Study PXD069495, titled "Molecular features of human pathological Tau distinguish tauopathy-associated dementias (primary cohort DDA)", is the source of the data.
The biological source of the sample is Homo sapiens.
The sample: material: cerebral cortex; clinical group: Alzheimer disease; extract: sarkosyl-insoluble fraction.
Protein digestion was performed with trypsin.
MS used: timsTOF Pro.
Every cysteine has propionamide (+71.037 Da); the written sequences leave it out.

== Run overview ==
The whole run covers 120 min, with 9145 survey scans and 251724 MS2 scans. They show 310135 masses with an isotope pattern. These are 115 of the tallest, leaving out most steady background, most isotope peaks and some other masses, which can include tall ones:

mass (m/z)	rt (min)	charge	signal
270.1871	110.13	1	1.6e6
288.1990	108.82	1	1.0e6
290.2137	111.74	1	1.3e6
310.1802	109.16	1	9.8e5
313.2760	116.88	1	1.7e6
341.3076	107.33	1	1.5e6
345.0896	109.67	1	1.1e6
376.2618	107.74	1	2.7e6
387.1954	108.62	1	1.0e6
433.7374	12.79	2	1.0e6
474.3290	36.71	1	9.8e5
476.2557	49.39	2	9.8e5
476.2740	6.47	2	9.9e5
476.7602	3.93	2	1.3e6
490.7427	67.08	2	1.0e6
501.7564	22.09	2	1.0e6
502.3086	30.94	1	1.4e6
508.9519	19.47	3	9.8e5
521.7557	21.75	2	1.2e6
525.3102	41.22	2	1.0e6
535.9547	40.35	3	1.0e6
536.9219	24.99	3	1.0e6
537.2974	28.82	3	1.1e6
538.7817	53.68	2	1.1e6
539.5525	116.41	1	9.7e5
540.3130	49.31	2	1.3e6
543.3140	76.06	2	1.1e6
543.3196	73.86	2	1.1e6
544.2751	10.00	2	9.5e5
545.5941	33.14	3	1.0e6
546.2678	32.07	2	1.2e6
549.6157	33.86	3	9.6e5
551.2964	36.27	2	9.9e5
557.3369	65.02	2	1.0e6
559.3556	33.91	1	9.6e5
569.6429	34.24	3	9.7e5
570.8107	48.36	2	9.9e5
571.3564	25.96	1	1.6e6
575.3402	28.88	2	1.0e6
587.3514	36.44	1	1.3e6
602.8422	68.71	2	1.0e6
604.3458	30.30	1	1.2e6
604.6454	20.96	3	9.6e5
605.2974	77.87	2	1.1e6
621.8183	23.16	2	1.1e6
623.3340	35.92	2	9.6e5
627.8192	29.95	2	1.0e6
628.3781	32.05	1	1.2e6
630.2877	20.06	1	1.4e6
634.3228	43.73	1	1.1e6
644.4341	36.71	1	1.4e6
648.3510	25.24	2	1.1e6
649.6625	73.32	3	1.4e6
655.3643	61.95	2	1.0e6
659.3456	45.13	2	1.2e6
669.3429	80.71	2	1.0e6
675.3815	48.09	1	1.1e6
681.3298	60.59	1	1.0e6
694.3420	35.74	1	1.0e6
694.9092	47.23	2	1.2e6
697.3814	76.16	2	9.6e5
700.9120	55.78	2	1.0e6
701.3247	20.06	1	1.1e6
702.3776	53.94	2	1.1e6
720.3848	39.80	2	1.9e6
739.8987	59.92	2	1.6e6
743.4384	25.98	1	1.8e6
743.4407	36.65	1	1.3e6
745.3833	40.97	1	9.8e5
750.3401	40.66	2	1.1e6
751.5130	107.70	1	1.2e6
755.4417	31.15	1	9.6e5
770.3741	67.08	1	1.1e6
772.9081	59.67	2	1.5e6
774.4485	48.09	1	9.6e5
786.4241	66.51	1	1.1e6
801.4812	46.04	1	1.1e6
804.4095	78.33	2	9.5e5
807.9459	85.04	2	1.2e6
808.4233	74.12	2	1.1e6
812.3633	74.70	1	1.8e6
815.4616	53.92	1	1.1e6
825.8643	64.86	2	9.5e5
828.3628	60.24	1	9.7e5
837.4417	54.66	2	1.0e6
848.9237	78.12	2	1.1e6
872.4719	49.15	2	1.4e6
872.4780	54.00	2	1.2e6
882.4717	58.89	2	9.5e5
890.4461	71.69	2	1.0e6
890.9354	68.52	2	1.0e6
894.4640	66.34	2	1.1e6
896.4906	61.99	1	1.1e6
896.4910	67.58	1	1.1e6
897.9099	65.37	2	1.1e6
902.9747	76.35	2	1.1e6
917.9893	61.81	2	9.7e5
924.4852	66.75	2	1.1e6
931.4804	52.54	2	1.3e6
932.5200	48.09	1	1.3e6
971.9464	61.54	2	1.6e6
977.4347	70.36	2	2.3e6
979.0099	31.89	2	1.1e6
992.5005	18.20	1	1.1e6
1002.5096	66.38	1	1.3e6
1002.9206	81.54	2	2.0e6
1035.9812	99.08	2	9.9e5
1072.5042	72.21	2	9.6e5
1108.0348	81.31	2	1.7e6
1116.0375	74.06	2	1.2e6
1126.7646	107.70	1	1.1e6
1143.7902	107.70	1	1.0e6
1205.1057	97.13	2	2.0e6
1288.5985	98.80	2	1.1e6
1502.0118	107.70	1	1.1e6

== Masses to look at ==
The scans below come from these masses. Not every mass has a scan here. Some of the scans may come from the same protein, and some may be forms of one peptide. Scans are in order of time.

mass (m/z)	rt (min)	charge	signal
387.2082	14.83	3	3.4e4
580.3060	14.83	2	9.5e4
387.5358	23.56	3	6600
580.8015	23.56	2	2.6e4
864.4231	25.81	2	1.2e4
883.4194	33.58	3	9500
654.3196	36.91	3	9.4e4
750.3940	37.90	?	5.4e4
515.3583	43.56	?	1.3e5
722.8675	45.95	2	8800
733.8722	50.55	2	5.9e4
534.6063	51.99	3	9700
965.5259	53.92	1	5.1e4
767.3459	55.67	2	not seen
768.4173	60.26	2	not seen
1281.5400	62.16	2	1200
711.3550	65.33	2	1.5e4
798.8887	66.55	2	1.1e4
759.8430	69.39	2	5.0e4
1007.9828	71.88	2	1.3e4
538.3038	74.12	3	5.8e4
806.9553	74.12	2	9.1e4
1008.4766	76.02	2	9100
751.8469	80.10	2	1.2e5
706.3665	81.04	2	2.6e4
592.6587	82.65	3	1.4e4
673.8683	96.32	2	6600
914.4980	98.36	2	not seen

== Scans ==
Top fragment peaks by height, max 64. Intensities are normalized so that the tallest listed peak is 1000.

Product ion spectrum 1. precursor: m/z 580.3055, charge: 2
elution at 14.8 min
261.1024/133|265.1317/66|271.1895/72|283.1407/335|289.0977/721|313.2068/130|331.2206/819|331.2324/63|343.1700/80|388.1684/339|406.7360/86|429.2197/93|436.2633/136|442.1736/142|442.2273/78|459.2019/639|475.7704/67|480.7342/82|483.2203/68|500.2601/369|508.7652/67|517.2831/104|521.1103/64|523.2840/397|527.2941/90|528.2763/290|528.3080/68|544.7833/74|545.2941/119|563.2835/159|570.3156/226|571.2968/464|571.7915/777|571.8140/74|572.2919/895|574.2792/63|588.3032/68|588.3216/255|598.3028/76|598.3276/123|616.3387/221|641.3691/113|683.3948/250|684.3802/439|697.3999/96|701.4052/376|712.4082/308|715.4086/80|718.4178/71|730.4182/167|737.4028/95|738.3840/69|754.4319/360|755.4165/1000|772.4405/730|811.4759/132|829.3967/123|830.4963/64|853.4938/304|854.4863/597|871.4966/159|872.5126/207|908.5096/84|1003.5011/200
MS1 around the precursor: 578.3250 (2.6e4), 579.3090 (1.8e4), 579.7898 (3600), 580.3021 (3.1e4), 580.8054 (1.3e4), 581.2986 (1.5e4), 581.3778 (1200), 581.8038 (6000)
Ranked matches: {"NCVAIAADRR": "99%"}
From: Proteasome subunit beta type-3 (PSMB3, P49720)
Fragment assignments: 331.22 y2; 517.28 y4; 588.32 y5; 701.41 y6; 772.44 y7; 871.50 y8; 436.26 y8++; 523.28 y9++; 289.10 b2; 388.17 b3; 459.20 b4; 572.29 b5; 829.40 b8; 429.22 y3-NH3; 500.26 y4-NH3; 570.32 y5-H2O; 683.39 y6-H2O; 684.38 y6-NH3; 754.43 y7-H2O; 755.42 y7-NH3; 853.49 y8-H2O; 854.49 y8-NH3; 442.17 b4-NH3; 261.10 a2; 571.30 p-H2O++; 571.79 p-NH3++; 343.17 internal ADR

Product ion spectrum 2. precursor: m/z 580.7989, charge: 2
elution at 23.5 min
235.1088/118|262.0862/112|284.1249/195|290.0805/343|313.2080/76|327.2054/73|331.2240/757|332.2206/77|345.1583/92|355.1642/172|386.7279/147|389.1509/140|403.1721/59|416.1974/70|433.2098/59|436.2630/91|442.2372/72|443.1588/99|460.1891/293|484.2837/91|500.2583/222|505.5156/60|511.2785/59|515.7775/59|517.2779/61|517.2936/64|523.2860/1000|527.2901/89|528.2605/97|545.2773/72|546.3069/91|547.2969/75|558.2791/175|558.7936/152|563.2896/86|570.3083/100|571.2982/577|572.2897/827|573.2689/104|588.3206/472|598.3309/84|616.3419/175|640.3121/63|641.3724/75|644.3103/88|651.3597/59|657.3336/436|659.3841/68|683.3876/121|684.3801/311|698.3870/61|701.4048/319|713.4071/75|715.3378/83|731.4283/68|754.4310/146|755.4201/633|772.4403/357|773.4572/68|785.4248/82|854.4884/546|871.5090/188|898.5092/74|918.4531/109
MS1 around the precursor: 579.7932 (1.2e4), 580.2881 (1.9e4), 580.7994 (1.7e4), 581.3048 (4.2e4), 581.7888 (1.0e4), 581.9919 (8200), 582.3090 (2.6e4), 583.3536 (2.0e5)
Against scan 1, the neutral mass is about 0.99 Da heavier. The peaks in common include that scan's y2, y4, y5, y6, y7, y8, y8++ and y9++. Moved by the same mass: that scan's b2 to 290.08, b3 to 389.15, b4 to 460.19, b5 to 573.27.
Ranked matches: {"N[Deamidated]CVAIAADRR": "99%"}
From: Proteasome subunit beta type-3 (PSMB3, P49720)
Fragment assignments: 331.22 y2; 517.28 y4; 588.32 y5; 701.40 y6; 772.44 y7; 386.73 y7++; 871.51 y8; 436.26 y8++; 523.29 y9++; 290.08 b2; 389.15 b3; 460.19 b4; 573.27 b5; 644.31 b6; 715.34 b7; 313.21 y2-H2O; 500.26 y4-NH3; 570.31 y5-H2O; 571.30 y5-NH3; 683.39 y6-H2O; 684.38 y6-NH3; 754.43 y7-H2O; 755.42 y7-NH3; 854.49 y8-NH3; 443.16 b4-NH3; 262.09 a2; 545.28 a5; 572.29 p-NH3++; 327.21 internal AIAA; 345.16 internal CVA

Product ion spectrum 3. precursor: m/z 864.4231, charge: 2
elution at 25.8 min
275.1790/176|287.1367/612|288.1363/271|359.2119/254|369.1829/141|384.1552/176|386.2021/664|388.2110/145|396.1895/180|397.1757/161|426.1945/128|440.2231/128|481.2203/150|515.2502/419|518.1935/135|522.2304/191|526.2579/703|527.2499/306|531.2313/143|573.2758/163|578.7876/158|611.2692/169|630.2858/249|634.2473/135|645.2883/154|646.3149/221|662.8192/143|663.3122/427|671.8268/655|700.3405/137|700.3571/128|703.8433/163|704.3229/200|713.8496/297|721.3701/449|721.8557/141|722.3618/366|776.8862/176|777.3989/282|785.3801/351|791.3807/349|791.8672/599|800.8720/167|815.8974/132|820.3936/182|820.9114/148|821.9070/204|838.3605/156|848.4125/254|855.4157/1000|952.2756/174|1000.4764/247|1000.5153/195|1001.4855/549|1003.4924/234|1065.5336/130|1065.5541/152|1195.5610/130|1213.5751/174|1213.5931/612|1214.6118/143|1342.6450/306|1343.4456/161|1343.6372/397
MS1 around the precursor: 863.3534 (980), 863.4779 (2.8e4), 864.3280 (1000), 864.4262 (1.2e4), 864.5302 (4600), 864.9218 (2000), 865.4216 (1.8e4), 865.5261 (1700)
Ranked matches: {"SAQVEGGVHSLHSYEK": "99%"}
From: Inosine-5'-monophosphate dehydrogenase 2 (IMPDH2, P12268)
Fragment assignments: 526.26 y4; 663.31 y5; 1000.48 y8; 578.79 y10++; 1213.59 y11; 1342.65 y12; 671.83 y12++; 721.37 y13++; 785.38 y14++; 820.91 y15++; 287.14 b3; 386.20 b4; 515.25 b5; 1065.53 b11; 791.38 b15++; 645.29 y5-H2O; 662.82 y12-H2O++; 776.89 y14-NH3++; 369.18 b4-NH3; 611.27 b7-H2O; 855.42 p-H2O++; 1343.64 y12 13C

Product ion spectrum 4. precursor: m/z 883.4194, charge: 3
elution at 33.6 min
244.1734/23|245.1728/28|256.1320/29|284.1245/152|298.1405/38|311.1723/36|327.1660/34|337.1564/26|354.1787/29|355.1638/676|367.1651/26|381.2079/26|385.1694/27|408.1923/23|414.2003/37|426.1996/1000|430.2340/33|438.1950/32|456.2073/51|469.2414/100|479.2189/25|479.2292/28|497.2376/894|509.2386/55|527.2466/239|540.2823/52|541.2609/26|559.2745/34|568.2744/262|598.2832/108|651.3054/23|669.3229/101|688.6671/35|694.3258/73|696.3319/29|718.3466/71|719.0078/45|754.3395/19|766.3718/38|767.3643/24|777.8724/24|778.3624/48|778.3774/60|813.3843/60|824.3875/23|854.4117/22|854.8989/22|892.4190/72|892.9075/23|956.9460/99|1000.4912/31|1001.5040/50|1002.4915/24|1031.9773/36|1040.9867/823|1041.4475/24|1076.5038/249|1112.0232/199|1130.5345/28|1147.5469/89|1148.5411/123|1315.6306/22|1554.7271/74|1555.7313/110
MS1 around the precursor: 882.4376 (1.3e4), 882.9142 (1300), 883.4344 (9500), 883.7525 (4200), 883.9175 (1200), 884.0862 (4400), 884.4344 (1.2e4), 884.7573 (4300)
Ranked matches: no peptide assigned

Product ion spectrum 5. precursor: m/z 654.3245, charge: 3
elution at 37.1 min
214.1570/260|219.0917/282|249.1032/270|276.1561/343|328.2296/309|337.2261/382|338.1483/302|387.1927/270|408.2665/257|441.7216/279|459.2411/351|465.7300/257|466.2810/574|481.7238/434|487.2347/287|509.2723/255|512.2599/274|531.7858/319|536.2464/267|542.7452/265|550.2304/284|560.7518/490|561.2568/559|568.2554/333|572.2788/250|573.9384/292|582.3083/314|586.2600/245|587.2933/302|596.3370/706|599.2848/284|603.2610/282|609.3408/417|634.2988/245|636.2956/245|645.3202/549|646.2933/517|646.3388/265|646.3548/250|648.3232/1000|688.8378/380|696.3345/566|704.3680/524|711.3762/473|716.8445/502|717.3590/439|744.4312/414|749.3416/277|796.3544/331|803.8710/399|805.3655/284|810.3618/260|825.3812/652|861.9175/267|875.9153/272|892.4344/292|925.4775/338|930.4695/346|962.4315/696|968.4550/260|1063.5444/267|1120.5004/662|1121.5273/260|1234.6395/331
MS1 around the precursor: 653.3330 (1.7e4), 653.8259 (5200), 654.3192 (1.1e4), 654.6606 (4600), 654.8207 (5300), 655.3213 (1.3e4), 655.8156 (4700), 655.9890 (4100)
Ranked matches: {"QLLCGAAIGTHEDDKYR": "90%"}
From: Inosine-5'-monophosphate dehydrogenase 2 (IMPDH2, P12268)
Fragment assignments: 466.28 y3; 696.33 y5; 825.38 y6; 962.43 y7; 481.72 y7++; 1120.50 y9; 560.75 y9++; 716.84 y13++; 803.87 y14++; 536.25 y14+++; 337.23 b3-H2O; 512.26 b4-NH3; 214.16 a2; 648.32 p-H2O+++; 561.26 y9++ 13C

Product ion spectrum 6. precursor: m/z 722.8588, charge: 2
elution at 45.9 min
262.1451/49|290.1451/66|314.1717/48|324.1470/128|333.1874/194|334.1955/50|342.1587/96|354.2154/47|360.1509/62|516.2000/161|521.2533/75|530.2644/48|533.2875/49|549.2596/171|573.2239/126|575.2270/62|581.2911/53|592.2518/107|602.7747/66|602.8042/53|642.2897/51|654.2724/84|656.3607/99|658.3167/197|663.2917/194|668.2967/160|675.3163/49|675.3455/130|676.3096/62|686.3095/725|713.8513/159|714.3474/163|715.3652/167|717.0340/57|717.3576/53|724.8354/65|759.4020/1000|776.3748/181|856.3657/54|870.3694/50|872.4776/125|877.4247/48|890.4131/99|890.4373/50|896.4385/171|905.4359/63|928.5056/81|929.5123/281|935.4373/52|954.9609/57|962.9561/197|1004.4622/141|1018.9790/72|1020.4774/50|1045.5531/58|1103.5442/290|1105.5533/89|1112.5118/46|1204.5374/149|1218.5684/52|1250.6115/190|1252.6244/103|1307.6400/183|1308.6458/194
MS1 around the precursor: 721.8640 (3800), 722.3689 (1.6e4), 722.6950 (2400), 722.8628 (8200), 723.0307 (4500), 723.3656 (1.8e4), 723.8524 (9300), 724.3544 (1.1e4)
Ranked matches: {"HGFCGIPITDTGR": "99%"}
From: Inosine-5'-monophosphate dehydrogenase 2 (IMPDH2, P12268)
Fragment assignments: 333.19 y3; 549.26 y5; 759.40 y7; 872.48 y8; 929.51 y9; 1103.54 y10; 1250.61 y11; 1307.64 y12; 342.16 b3; 516.20 b4; 573.22 b5; 686.31 b6; 896.44 b8; 1112.51 b10; 324.15 b3-H2O; 668.30 b6-H2O; 713.85 p-H2O++; 714.35 p-NH3++; 1308.65 y12 13C

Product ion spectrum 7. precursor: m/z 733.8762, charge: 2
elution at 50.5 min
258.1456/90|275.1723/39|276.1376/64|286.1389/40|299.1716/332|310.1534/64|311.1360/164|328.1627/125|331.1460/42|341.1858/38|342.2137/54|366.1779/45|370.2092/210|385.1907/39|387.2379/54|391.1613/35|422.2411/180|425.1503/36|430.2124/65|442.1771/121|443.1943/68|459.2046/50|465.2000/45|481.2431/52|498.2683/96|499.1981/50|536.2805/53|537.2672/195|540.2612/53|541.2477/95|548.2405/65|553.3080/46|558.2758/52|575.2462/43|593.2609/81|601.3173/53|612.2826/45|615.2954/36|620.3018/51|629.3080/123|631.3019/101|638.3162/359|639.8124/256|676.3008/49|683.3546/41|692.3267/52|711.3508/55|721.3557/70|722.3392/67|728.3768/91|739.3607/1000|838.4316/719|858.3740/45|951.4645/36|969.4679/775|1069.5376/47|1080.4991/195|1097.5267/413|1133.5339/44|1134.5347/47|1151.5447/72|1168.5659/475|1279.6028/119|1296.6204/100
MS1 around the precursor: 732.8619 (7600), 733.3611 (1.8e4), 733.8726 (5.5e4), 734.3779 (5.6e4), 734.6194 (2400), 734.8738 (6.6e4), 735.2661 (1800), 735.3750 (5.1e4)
Ranked matches: {"GIQAQMVTTDFQK": "99%"}
From: Proteasome subunit beta type-3 (PSMB3, P49720)
Fragment assignments: 275.17 y2; 422.24 y3; 537.27 y4; 638.32 y5; 739.36 y6; 838.43 y7; 969.47 y8; 1097.53 y9; 1168.57 y10; 1296.62 y11; 299.17 b3; 370.21 b4; 498.27 b5; 629.31 b6; 728.38 b7; 258.15 y2-NH3; 620.30 y5-H2O; 721.36 y6-H2O; 722.34 y6-NH3; 951.46 y8-H2O; 1080.50 y9-NH3; 540.26 y9-H2O++; 1151.54 y10-NH3; 1279.60 y11-NH3; 639.81 y11-H2O++; 481.24 b5-NH3; 612.28 b6-NH3; 711.35 b7-NH3; 342.21 a4; 601.32 a6; 328.16 internal QAQ; 331.15 internal AQM; 391.16 internal DFQ; 430.21 internal AQMV; 459.20 internal QAQM; 465.20 internal TTDF

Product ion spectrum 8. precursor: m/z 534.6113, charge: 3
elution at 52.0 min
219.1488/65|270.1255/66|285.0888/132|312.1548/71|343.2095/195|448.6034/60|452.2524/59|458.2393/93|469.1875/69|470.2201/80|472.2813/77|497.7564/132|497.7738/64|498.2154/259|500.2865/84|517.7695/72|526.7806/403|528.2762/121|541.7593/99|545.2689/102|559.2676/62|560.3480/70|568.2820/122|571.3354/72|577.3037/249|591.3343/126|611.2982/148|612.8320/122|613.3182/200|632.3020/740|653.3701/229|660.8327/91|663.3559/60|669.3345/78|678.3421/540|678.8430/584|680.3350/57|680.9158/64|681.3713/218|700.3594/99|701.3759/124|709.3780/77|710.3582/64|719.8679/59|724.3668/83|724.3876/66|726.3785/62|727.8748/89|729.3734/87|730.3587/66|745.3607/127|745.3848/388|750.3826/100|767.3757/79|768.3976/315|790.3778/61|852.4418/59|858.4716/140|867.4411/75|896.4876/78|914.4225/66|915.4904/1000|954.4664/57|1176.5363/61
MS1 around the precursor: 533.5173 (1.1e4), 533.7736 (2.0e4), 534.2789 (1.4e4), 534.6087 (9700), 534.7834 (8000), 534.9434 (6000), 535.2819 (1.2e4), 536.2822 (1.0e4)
Ranked matches: {"FVMATHGLLSSDAPR": "99%"}
From: Phosphoribosyl pyrophosphate synthase-associated protein 2 (PRPSAP2, O60256)
Fragment assignments: 343.21 y3; 458.24 y4; 545.27 y5; 632.30 y6; 745.38 y7; 858.47 y8; 915.49 y9; 526.78 y10++; 577.30 y11++; 678.34 y13++; 727.87 y14++; 517.77 y10-H2O++; 669.33 y13-H2O++; 219.15 a2; 678.84 y13++ 13C

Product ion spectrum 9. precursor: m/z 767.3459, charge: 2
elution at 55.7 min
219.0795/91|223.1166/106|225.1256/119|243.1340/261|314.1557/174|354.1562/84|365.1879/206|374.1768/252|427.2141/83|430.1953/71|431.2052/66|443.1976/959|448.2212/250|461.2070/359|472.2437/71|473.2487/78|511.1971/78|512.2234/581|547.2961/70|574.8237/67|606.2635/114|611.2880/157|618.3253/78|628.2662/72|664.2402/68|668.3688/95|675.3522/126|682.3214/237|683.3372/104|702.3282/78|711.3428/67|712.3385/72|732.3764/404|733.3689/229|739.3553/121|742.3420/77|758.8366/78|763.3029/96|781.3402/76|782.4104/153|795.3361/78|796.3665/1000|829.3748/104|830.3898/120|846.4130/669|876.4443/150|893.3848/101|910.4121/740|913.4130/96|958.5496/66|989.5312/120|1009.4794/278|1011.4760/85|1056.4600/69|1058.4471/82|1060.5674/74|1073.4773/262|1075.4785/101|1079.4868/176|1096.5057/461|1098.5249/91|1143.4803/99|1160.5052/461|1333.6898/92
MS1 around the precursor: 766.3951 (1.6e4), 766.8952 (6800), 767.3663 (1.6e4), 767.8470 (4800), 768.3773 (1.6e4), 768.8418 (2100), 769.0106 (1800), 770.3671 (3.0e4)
Ranked matches: {"[Acetyl]-SIMSYNGGAVM[Oxidation]AM[Oxidation]K": "99%"}
From: Proteasome subunit beta type-3 (PSMB3, P49720)
Fragment assignments: 365.19 y3; 512.22 y4; 611.29 y5; 682.32 y6; 739.36 y7; 796.37 y8; 910.41 y9; 1073.48 y10; 1160.51 y11; 243.13 b2; 374.18 b3; 461.21 b4; 795.34 b7; 448.22 y4-CH4SO; 618.33 y6-CH4SO; 675.35 y7-CH4SO; 732.38 y8-CH4SO; 846.41 y9-CH4SO; 893.38 y9-NH3; 1009.48 y10-CH4SO; 1056.46 y10-NH3; 1096.51 y11-CH4SO; 1143.48 y11-NH3; 225.13 b2-H2O; 443.20 b4-H2O; 606.26 b5-H2O; 758.84 p-NH3++; 219.08 internal MS

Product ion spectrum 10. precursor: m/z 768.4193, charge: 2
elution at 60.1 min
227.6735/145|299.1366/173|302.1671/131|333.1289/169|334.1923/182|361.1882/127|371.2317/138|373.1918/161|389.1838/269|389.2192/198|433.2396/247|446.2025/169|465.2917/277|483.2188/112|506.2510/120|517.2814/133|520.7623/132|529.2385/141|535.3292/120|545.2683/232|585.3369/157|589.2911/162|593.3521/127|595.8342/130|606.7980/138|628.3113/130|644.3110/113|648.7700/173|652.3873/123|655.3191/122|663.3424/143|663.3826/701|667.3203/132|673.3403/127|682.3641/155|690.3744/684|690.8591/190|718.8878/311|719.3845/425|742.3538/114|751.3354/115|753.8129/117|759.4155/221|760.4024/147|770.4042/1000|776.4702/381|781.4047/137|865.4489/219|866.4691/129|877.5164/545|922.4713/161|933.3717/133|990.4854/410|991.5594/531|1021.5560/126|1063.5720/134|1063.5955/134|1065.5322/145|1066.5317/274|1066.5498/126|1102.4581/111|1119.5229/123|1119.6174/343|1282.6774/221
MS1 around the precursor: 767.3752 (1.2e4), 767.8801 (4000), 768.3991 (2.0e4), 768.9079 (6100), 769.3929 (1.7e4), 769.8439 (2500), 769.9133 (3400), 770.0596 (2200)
Ranked matches: {"VGPYQNTIGAAFVAK": "99%"}
From: Ras-related protein Rab-24 (RAB24, Q969Q5)
Fragment assignments: 535.33 y5; 663.38 y7; 776.47 y8; 877.52 y9; 991.56 y10; 1119.62 y11; 1282.68 y12; 690.37 y13++; 718.89 y14++; 545.27 b5; 742.35 b7-H2O; 517.28 a5; 759.42 p-H2O++; 389.18 internal PYQ; 389.22 internal AAFV; 446.20 internal GPYQ; 719.38 y14++ 13C

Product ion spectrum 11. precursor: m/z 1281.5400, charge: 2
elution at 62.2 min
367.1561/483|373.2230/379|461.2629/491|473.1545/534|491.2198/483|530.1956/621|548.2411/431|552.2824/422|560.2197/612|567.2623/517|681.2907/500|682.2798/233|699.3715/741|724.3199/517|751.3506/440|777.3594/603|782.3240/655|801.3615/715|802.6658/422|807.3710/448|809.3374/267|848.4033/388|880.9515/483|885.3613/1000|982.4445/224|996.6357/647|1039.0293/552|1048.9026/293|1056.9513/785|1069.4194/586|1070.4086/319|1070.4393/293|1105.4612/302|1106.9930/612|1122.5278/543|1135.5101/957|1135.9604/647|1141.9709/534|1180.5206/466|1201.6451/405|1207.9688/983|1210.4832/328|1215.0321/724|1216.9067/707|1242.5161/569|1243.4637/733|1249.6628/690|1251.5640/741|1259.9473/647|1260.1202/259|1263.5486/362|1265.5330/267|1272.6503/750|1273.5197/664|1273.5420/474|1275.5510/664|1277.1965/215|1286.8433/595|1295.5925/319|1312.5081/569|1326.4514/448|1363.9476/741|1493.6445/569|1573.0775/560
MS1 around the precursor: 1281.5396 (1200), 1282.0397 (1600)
Ranked matches: {"AMYSIDINDVQDQCSCCSPTR": "50%"}
From: von Willebrand factor (VWF, P04275), if the peptide is right
Fragment assignments: 373.22 y3; 1069.42 y8; 1312.51 y10; 1180.52 y19++; 681.29 b6; 1122.53 b10; 1493.64 b13

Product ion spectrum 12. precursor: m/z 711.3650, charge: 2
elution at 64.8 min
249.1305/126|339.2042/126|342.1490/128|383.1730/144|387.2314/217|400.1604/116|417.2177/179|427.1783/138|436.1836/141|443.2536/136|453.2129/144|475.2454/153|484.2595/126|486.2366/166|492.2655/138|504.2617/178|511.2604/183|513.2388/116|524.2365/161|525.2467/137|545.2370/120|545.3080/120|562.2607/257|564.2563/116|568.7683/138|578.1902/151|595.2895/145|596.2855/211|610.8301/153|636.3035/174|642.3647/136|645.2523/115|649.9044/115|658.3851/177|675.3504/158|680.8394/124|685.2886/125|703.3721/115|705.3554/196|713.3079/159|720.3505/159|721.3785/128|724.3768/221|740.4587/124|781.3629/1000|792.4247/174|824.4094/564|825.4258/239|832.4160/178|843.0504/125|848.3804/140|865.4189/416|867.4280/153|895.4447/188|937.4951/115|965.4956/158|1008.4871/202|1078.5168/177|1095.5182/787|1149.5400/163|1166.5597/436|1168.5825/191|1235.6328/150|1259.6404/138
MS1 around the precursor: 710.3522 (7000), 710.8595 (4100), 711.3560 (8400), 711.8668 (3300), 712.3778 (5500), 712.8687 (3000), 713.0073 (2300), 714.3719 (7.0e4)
Ranked matches: {"AAIASNIWAAYDR": "99%"}
From: Ragulator complex protein LAMTOR2 (LAMTOR2, Q9Y2Q5)
Fragment assignments: 453.21 y3; 524.24 y4; 595.29 y5; 781.36 y6; 1008.49 y8; 1095.52 y9; 1166.56 y10; 436.18 y3-NH3; 1149.54 y10-NH3; 511.26 b6-NH3

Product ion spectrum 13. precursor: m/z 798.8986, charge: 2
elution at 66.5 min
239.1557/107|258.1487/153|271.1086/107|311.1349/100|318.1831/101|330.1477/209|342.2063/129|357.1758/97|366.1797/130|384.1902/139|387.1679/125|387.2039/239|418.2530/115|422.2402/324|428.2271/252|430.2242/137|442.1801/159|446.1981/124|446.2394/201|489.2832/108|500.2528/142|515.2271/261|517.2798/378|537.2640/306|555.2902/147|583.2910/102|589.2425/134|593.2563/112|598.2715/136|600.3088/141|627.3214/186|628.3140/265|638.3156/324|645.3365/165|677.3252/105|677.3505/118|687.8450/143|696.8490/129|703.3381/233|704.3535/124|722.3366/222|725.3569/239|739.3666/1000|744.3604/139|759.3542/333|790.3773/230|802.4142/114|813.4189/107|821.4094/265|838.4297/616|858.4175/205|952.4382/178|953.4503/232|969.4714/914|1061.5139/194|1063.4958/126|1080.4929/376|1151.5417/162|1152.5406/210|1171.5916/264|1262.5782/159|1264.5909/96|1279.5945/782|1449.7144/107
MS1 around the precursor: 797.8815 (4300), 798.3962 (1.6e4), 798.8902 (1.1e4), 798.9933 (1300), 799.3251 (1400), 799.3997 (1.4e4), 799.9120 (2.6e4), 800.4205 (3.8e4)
Relative to scan 7, the neutral mass is about 130.04 Da heavier. The peaks in common include that scan's y3, y4, y5, y6, y7 and y8. Shifted by that mass: that scan's b5 to 628.31 (b6 here), b6 to 759.35 (b7 here), b7 to 858.42 (b8 here).
Ranked matches: {"FGIQAQ[Ammonia-loss]MVTTDFQK": "75%"}
From: Proteasome subunit beta type-3 (PSMB3, P49720), if the peptide is right
Fragment assignments: 422.24 y3; 537.26 y4; 638.32 y5; 739.37 y6; 838.43 y7; 969.47 y8; 1080.49 y9; 1151.54 y10; 1279.59 y11; 696.85 y12++; 1449.71 y13; 725.36 y13++; 318.18 b3; 446.24 b4; 517.28 b5; 628.31 b6; 759.35 b7; 858.42 b8; 258.15 y2-NH3; 722.34 y6-NH3; 821.41 y7-NH3; 952.44 y8-NH3; 1063.50 y9-NH3; 1262.58 y11-NH3; 687.85 y12-H2O++; 428.23 b4-H2O; 500.25 b5-NH3; 489.28 a5; 790.38 p-NH3++; 311.13 internal QAQ[Ammonia-loss]; 1152.54 y10 13C

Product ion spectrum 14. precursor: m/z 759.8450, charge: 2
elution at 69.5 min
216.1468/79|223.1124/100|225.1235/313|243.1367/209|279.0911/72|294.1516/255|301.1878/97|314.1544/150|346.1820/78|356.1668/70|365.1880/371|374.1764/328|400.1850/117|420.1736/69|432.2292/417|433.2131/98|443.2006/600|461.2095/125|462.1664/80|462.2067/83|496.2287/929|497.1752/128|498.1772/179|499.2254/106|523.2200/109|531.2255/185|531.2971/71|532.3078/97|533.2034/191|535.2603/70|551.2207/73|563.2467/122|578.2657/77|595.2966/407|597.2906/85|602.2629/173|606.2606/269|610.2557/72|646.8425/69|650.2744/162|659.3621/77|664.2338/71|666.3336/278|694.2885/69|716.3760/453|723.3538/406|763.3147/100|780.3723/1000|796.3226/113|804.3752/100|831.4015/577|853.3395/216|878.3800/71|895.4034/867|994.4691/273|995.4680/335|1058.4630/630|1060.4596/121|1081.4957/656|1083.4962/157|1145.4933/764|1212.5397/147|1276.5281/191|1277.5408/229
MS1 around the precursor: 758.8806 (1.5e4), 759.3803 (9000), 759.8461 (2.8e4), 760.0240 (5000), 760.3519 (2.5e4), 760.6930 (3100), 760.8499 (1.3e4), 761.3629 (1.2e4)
Ranked matches: {"[Carbamyl]-SIMSYNGGAVMAM[Oxidation]K": "75%"}
From: Proteasome subunit beta type-3 (PSMB3, P49720), if the peptide is right
Fragment assignments: 294.15 y2; 365.19 y3; 496.23 y4; 595.30 y5; 666.33 y6; 723.35 y7; 780.37 y8; 462.21 b4; 796.32 b7; 853.34 b8; 301.19 y3-CH4SO; 432.23 y4-CH4SO; 531.30 y5-CH4SO; 578.27 y5-NH3; 716.38 y8-CH4SO

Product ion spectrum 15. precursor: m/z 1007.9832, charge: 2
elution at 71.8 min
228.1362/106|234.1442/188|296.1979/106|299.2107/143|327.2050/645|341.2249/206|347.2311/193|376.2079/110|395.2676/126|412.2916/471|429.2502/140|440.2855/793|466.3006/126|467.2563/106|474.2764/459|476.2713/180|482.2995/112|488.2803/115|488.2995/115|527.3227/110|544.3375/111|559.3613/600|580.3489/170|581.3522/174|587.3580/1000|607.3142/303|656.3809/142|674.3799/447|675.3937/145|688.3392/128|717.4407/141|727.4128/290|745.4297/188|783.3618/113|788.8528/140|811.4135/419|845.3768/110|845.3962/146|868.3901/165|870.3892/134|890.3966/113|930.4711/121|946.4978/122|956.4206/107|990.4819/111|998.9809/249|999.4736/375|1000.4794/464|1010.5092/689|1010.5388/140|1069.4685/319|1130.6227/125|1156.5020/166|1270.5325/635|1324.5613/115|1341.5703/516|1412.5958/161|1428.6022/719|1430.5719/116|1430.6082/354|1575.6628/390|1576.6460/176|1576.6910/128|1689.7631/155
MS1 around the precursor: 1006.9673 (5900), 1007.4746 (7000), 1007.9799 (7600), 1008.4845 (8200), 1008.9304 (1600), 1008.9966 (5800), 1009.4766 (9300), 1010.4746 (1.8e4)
Ranked matches: {"GGLVLFSANSNSSCMELSK": "99%"}
From: Phosphoribosyl pyrophosphate synthase-associated protein 2 (PRPSAP2, O60256)
Fragment assignments: 234.14 y2; 347.23 y3; 476.27 y4; 607.31 y5; 868.39 y7; 1069.47 y9; 1156.50 y10; 1270.53 y11; 1341.57 y12; 1428.60 y13; 1575.66 y14; 228.14 b3; 327.21 b4; 440.29 b5; 587.36 b6; 674.38 b7; 745.43 b8; 946.50 b10; 1324.56 y12-NH3; 656.38 b7-H2O; 727.41 b8-H2O; 412.29 a5; 559.36 a6; 998.98 p-H2O++; 999.47 p-NH3++

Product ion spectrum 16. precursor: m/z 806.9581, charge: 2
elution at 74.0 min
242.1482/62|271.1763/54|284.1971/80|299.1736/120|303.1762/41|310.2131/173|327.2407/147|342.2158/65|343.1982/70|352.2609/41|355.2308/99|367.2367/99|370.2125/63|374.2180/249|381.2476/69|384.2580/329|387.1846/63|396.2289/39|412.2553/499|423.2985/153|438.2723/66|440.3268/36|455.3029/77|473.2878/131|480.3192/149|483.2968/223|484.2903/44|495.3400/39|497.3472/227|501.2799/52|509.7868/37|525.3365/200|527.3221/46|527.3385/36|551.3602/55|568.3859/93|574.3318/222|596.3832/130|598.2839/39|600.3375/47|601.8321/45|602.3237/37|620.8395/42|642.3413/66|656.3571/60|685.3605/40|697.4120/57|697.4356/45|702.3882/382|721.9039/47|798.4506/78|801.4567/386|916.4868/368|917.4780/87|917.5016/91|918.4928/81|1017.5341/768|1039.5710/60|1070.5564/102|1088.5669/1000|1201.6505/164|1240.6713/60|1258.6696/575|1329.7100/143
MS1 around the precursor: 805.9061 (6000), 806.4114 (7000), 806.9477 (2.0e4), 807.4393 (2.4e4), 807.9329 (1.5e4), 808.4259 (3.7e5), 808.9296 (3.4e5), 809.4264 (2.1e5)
Ranked matches: {"IGLAGLATDVQTVAQR": "99%"}
From: Proteasome subunit beta type-3 (PSMB3, P49720)
Fragment assignments: 303.18 y2; 374.22 y3; 473.29 y4; 574.33 y5; 702.39 y6; 801.46 y7; 916.49 y8; 1017.53 y9; 1088.57 y10; 1201.65 y11; 1258.67 y12; 1329.71 y13; 721.90 y14++; 284.20 b3; 355.23 b4; 412.26 b5; 525.34 b6; 596.38 b7; 697.44 b8; 1039.57 b11; 685.36 y6-NH3; 1070.56 y10-H2O; 1240.67 y12-H2O; 620.84 y12-H2O++; 656.36 y13-H2O++; 327.24 a4; 384.26 a5; 497.35 a6; 798.45 p-NH3++; 242.15 internal GLA; 299.17 internal VAQ; 343.20 internal GLAT; 387.18 internal ATDV

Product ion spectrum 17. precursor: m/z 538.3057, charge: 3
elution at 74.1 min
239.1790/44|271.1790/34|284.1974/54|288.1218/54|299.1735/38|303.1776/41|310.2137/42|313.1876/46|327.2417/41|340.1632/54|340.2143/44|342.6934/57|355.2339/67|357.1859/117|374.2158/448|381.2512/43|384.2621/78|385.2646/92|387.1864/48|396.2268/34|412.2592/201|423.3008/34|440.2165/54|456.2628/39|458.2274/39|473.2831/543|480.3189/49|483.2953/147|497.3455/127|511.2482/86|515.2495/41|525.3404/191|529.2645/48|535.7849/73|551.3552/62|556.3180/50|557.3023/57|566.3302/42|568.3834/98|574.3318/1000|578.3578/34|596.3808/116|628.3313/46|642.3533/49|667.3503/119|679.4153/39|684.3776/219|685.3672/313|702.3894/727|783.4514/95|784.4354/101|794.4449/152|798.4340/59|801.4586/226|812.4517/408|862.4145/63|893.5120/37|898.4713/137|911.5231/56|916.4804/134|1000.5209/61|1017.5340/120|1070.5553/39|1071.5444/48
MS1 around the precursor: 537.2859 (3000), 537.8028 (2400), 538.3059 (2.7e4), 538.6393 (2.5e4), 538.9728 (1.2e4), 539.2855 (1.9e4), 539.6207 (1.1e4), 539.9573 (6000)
Same neutral mass as scan 16, at another charge and at about the same time. Shared peaks include scan 16's y2, y3, y4, y5, y6, y7, y8 and y9.
Ranked matches: {"IGLAGLATDVQTVAQR": "99%"}
From: Proteasome subunit beta type-3 (PSMB3, P49720)
Fragment assignments: 303.18 y2; 374.22 y3; 473.28 y4; 574.33 y5; 702.39 y6; 801.46 y7; 916.48 y8; 1017.53 y9; 284.20 b3; 355.23 b4; 412.26 b5; 525.34 b6; 596.38 b7; 812.45 b9; 911.52 b10; 357.19 y3-NH3; 556.32 y5-H2O; 557.30 y5-NH3; 684.38 y6-H2O; 685.37 y6-NH3; 342.69 y6-H2O++; 783.45 y7-H2O; 784.44 y7-NH3; 898.47 y8-H2O; 1070.56 y10-H2O; 1071.54 y10-NH3; 535.78 y10-H2O++; 679.42 b8-H2O; 794.44 b9-H2O; 893.51 b10-H2O; 327.24 a4; 384.26 a5; 497.35 a6; 568.38 a7; 288.12 internal ATD; 299.17 internal VAQ; 313.19 internal AGLA; 387.19 internal ATDV

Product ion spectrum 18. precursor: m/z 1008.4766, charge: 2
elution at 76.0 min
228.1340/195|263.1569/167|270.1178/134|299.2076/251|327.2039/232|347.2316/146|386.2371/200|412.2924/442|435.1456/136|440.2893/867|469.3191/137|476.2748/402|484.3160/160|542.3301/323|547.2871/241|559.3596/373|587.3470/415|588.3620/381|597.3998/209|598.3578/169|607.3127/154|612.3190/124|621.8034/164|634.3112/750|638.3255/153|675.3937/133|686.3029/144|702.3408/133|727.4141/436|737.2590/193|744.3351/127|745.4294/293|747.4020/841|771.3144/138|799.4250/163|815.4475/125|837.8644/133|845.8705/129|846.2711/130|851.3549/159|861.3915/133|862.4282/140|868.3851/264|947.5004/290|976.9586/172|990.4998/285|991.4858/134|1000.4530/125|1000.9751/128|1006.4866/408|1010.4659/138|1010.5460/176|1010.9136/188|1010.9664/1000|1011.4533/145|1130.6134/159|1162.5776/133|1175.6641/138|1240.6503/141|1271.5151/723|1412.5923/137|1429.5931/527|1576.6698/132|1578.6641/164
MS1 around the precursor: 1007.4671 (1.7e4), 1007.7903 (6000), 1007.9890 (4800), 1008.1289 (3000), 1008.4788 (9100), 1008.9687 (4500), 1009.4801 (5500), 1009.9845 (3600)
Relative to scan 15, this peptide measures about 0.99 Da heavier. The peaks in common include that scan's b4, b5, b6, b8, y3, y4, y5 and y7. Shifted by that mass: scan 15's b10 to 947.50, y11 to 1271.52, y13 to 1429.59, y14 to 1576.67.
Ranked matches: {"GGLVLFSAN[Deamidated]SNSSCMELSK": "55%", "GGLVLFSANSN[Deamidated]SSCMELSK": "40%"}
Too few site-determining ions to place the modification firmly.
From: Phosphoribosyl pyrophosphate synthase-associated protein 2 (PRPSAP2, O60256)
Fragment assignments, assuming the first: 347.23 y3; 476.27 y4; 607.31 y5; 868.39 y7; 1271.52 y11; 1429.59 y13; 1576.67 y14; 228.13 b3; 327.20 b4; 440.29 b5; 587.35 b6; 745.43 b8; 947.50 b10; 851.35 y7-NH3; 1412.59 y13-NH3; 727.41 b8-H2O; 299.21 a4; 412.29 a5; 559.36 a6

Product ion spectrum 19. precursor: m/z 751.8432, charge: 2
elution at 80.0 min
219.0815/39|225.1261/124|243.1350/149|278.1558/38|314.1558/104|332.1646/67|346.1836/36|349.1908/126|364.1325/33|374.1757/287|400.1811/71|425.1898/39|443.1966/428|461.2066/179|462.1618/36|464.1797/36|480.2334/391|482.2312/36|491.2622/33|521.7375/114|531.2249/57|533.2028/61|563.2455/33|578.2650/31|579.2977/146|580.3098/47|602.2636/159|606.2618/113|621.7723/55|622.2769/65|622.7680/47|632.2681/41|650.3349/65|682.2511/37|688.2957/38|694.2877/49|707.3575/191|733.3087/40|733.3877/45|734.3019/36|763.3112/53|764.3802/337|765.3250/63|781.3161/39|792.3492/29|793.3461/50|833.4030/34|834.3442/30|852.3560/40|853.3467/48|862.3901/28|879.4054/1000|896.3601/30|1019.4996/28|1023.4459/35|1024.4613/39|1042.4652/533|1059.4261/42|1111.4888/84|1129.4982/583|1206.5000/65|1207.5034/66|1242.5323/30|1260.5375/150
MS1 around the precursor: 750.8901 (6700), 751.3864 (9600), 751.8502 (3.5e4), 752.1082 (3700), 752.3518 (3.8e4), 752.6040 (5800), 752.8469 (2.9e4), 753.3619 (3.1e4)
Ranked matches: {"[Carbamyl]-SIMSYNGGAVMAMK": "85%"}
From: Proteasome subunit beta type-3 (PSMB3, P49720)
Fragment assignments: 278.16 y2; 349.19 y3; 480.23 y4; 579.30 y5; 650.33 y6; 707.36 y7; 764.38 y8; 853.35 b8; 1023.45 b10; 332.16 y3-NH3; 374.18 y8-NH3++; 1024.46 y10-NH3; 1111.49 y11-NH3; 1242.53 y12-NH3; 621.77 y12-NH3++; 622.28 y12-NH3++ 13C

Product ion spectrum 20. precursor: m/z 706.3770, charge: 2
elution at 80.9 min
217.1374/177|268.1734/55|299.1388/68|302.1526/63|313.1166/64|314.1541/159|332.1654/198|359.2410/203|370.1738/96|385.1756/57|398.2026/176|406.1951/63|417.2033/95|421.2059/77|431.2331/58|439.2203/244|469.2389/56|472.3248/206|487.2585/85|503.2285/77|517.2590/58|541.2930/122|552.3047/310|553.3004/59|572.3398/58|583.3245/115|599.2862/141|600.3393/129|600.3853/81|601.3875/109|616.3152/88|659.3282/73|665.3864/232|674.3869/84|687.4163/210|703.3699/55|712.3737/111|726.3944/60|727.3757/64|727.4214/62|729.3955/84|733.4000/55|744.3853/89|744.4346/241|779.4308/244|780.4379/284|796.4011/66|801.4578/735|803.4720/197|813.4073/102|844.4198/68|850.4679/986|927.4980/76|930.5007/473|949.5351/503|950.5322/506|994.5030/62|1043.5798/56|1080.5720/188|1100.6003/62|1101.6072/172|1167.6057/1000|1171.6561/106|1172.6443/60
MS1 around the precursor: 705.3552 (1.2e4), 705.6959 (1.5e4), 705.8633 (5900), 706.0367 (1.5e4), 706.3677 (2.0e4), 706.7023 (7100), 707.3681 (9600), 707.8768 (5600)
Ranked matches: {"LMSMVANLLYEK": "99%"}
From: Proteasome subunit beta type-3 (PSMB3, P49720)
Fragment assignments: 439.22 y3; 552.30 y4; 665.39 y5; 779.43 y6; 850.47 y7; 949.54 y8; 1080.57 y9; 1167.61 y10; 332.17 b3; 421.21 y3-H2O; 314.15 b3-H2O; 217.14 a2; 302.15 internal MVA; 406.20 internal LYE; 950.53 y8 13C

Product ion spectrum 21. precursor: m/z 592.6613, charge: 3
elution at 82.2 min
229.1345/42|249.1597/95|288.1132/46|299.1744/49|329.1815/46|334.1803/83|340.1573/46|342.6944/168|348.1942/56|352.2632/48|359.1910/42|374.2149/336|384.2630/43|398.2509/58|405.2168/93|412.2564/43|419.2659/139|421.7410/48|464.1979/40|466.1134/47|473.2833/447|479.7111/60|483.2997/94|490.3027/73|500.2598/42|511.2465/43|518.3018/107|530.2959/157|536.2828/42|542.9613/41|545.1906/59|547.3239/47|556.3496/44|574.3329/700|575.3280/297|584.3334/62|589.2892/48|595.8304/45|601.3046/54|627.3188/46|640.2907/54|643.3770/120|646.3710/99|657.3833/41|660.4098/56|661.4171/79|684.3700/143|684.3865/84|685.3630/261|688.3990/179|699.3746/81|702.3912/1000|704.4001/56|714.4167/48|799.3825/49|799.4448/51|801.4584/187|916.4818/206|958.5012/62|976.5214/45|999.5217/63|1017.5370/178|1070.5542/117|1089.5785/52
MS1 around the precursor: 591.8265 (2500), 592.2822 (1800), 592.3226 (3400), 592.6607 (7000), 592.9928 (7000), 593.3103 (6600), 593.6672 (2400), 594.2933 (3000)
Against scan 16, this peptide measures about 163.06 Da heavier. Recurring here: that scan's y3, y4, y5, y6, y7, y8 and y9. Moved by the same mass: scan 16's b4 to 518.30 (b5 here), b5 to 575.33 (b6 here), b6 to 688.40 (b7 here).
Ranked matches: {"YIGLAGLATDVQTVAQR": "99%"}
From: Proteasome subunit beta type-3 (PSMB3, P49720)
Fragment assignments: 374.21 y3; 473.28 y4; 574.33 y5; 702.39 y6; 801.46 y7; 916.48 y8; 1017.54 y9; 334.18 b3; 518.30 b5; 575.33 b6; 688.40 b7; 684.39 y6-H2O; 685.36 y6-NH3; 342.69 y6-H2O++; 999.52 y9-H2O; 500.26 y9-H2O++; 1070.55 y10-H2O; 536.28 y10-NH3++; 249.16 a2; 490.30 a5; 547.32 a6; 660.41 a7; 299.17 internal VAQ; 329.18 internal VQT

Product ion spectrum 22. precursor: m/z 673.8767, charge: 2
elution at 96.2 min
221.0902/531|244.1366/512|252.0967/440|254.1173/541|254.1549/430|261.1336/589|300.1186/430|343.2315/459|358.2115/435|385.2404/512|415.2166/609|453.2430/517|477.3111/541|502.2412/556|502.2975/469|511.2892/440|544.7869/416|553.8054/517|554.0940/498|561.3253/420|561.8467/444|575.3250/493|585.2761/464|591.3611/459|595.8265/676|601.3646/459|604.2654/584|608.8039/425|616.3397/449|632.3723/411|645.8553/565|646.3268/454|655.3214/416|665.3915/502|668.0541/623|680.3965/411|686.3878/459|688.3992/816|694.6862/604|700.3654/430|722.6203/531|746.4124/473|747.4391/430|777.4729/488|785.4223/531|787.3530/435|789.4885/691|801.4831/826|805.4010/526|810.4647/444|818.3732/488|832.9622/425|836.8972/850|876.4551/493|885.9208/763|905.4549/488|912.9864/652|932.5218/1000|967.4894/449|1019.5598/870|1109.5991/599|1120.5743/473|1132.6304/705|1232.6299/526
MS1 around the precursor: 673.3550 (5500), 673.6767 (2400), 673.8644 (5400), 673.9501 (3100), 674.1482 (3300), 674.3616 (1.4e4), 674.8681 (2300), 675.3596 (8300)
Ranked matches: {"VDISMILSEAIR": "99%"}
From: Phosphoribosyl pyrophosphate synthase-associated protein 2 (PRPSAP2, O60256)
Fragment assignments: 575.33 y5; 688.40 y6; 801.48 y7; 932.52 y8; 1019.56 y9; 1132.63 y10; 415.22 b4

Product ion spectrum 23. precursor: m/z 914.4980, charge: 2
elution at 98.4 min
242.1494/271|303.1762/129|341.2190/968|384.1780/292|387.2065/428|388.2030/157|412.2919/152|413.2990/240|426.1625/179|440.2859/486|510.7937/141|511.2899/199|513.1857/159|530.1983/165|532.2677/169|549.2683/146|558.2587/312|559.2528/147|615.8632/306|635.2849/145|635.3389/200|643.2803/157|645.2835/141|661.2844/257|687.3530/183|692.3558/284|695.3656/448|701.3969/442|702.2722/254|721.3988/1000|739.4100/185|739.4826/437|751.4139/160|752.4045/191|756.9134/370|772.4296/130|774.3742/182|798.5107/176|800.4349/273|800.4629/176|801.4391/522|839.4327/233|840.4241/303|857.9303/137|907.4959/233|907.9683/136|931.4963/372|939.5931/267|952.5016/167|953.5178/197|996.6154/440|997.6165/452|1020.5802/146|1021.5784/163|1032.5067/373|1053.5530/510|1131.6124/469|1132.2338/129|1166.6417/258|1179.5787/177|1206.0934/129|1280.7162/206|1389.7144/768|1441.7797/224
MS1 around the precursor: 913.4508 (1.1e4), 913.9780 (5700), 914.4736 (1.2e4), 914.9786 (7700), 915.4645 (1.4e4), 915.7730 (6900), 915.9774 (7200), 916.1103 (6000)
Ranked matches: {"MAIAPNVTVMVGELVGAR": "90%"}
From: Nucleolar protein 58 (NOP58, Q9Y2X3)
Fragment assignments: 303.18 y3; 701.40 y7; 800.46 y8; 931.50 y9; 1131.61 y11; 1441.78 y14; 721.40 y14++; 756.91 y15++; 387.21 b4; 341.22 internal LVGA; 511.29 internal PNVTV

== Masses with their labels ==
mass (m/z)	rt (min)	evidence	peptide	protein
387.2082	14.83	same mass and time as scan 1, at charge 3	NCVAIAADRR	PSMB3
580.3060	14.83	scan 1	NCVAIAADRR	PSMB3
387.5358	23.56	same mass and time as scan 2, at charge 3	N[Deamidated]CVAIAADRR	PSMB3
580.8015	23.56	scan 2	N[Deamidated]CVAIAADRR	PSMB3
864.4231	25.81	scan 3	SAQVEGGVHSLHSYEK	IMPDH2
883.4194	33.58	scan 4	not assigned	-
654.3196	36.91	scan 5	QLLCGAAIGTHEDDKYR	IMPDH2
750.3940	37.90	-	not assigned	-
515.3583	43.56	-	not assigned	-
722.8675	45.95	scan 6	HGFCGIPITDTGR	IMPDH2
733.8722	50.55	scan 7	GIQAQMVTTDFQK	PSMB3
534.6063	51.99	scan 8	FVMATHGLLSSDAPR	PRPSAP2
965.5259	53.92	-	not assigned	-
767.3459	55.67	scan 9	[Acetyl]-SIMSYNGGAVM[Oxidation]AM[Oxidation]K	PSMB3
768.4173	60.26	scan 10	VGPYQNTIGAAFVAK	RAB24
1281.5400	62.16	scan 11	AMYSIDINDVQDQCSCCSPTR (only a guess)	VWF, if the peptide is right
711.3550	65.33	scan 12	AAIASNIWAAYDR	LAMTOR2
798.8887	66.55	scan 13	FGIQAQ[Ammonia-loss]MVTTDFQK (uncertain)	PSMB3, if the peptide is right
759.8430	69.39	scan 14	[Carbamyl]-SIMSYNGGAVMAM[Oxidation]K (uncertain)	PSMB3, if the peptide is right
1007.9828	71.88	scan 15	GGLVLFSANSNSSCMELSK	PRPSAP2
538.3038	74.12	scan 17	IGLAGLATDVQTVAQR	PSMB3
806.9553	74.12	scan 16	IGLAGLATDVQTVAQR	PSMB3
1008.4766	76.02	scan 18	GGLVLFSAN[Deamidated]SNSSCMELSK (site uncertain)	PRPSAP2
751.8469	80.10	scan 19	[Carbamyl]-SIMSYNGGAVMAMK	PSMB3
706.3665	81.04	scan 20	LMSMVANLLYEK	PSMB3
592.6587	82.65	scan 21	YIGLAGLATDVQTVAQR	PSMB3
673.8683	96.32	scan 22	VDISMILSEAIR	PRPSAP2
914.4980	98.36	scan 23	MAIAPNVTVMVGELVGAR	NOP58

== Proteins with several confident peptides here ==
- Scans 1, 2, 7, 9, 16, 17, 19, 20 and 21: 6 peptides of Proteasome subunit beta type-3 (PSMB3, P49720). These scans cover residues 2-15, 18-27, 29-41, 50-66 and 87-98 of its 205 residues. Scans 13 and 14 may belong here too.
- Scans 3, 5 and 6: 3 peptides of Inosine-5'-monophosphate dehydrogenase 2 (IMPDH2, P12268). These scans cover residues 137-149, 243-259 and 496-511 of its 514 residues.
- Scans 8, 15, 18 and 22: 3 peptides of Phosphoribosyl pyrophosphate synthase-associated protein 2 (PRPSAP2, O60256). These scans cover residues 18-36, 294-308 and 339-350 of its 369 residues.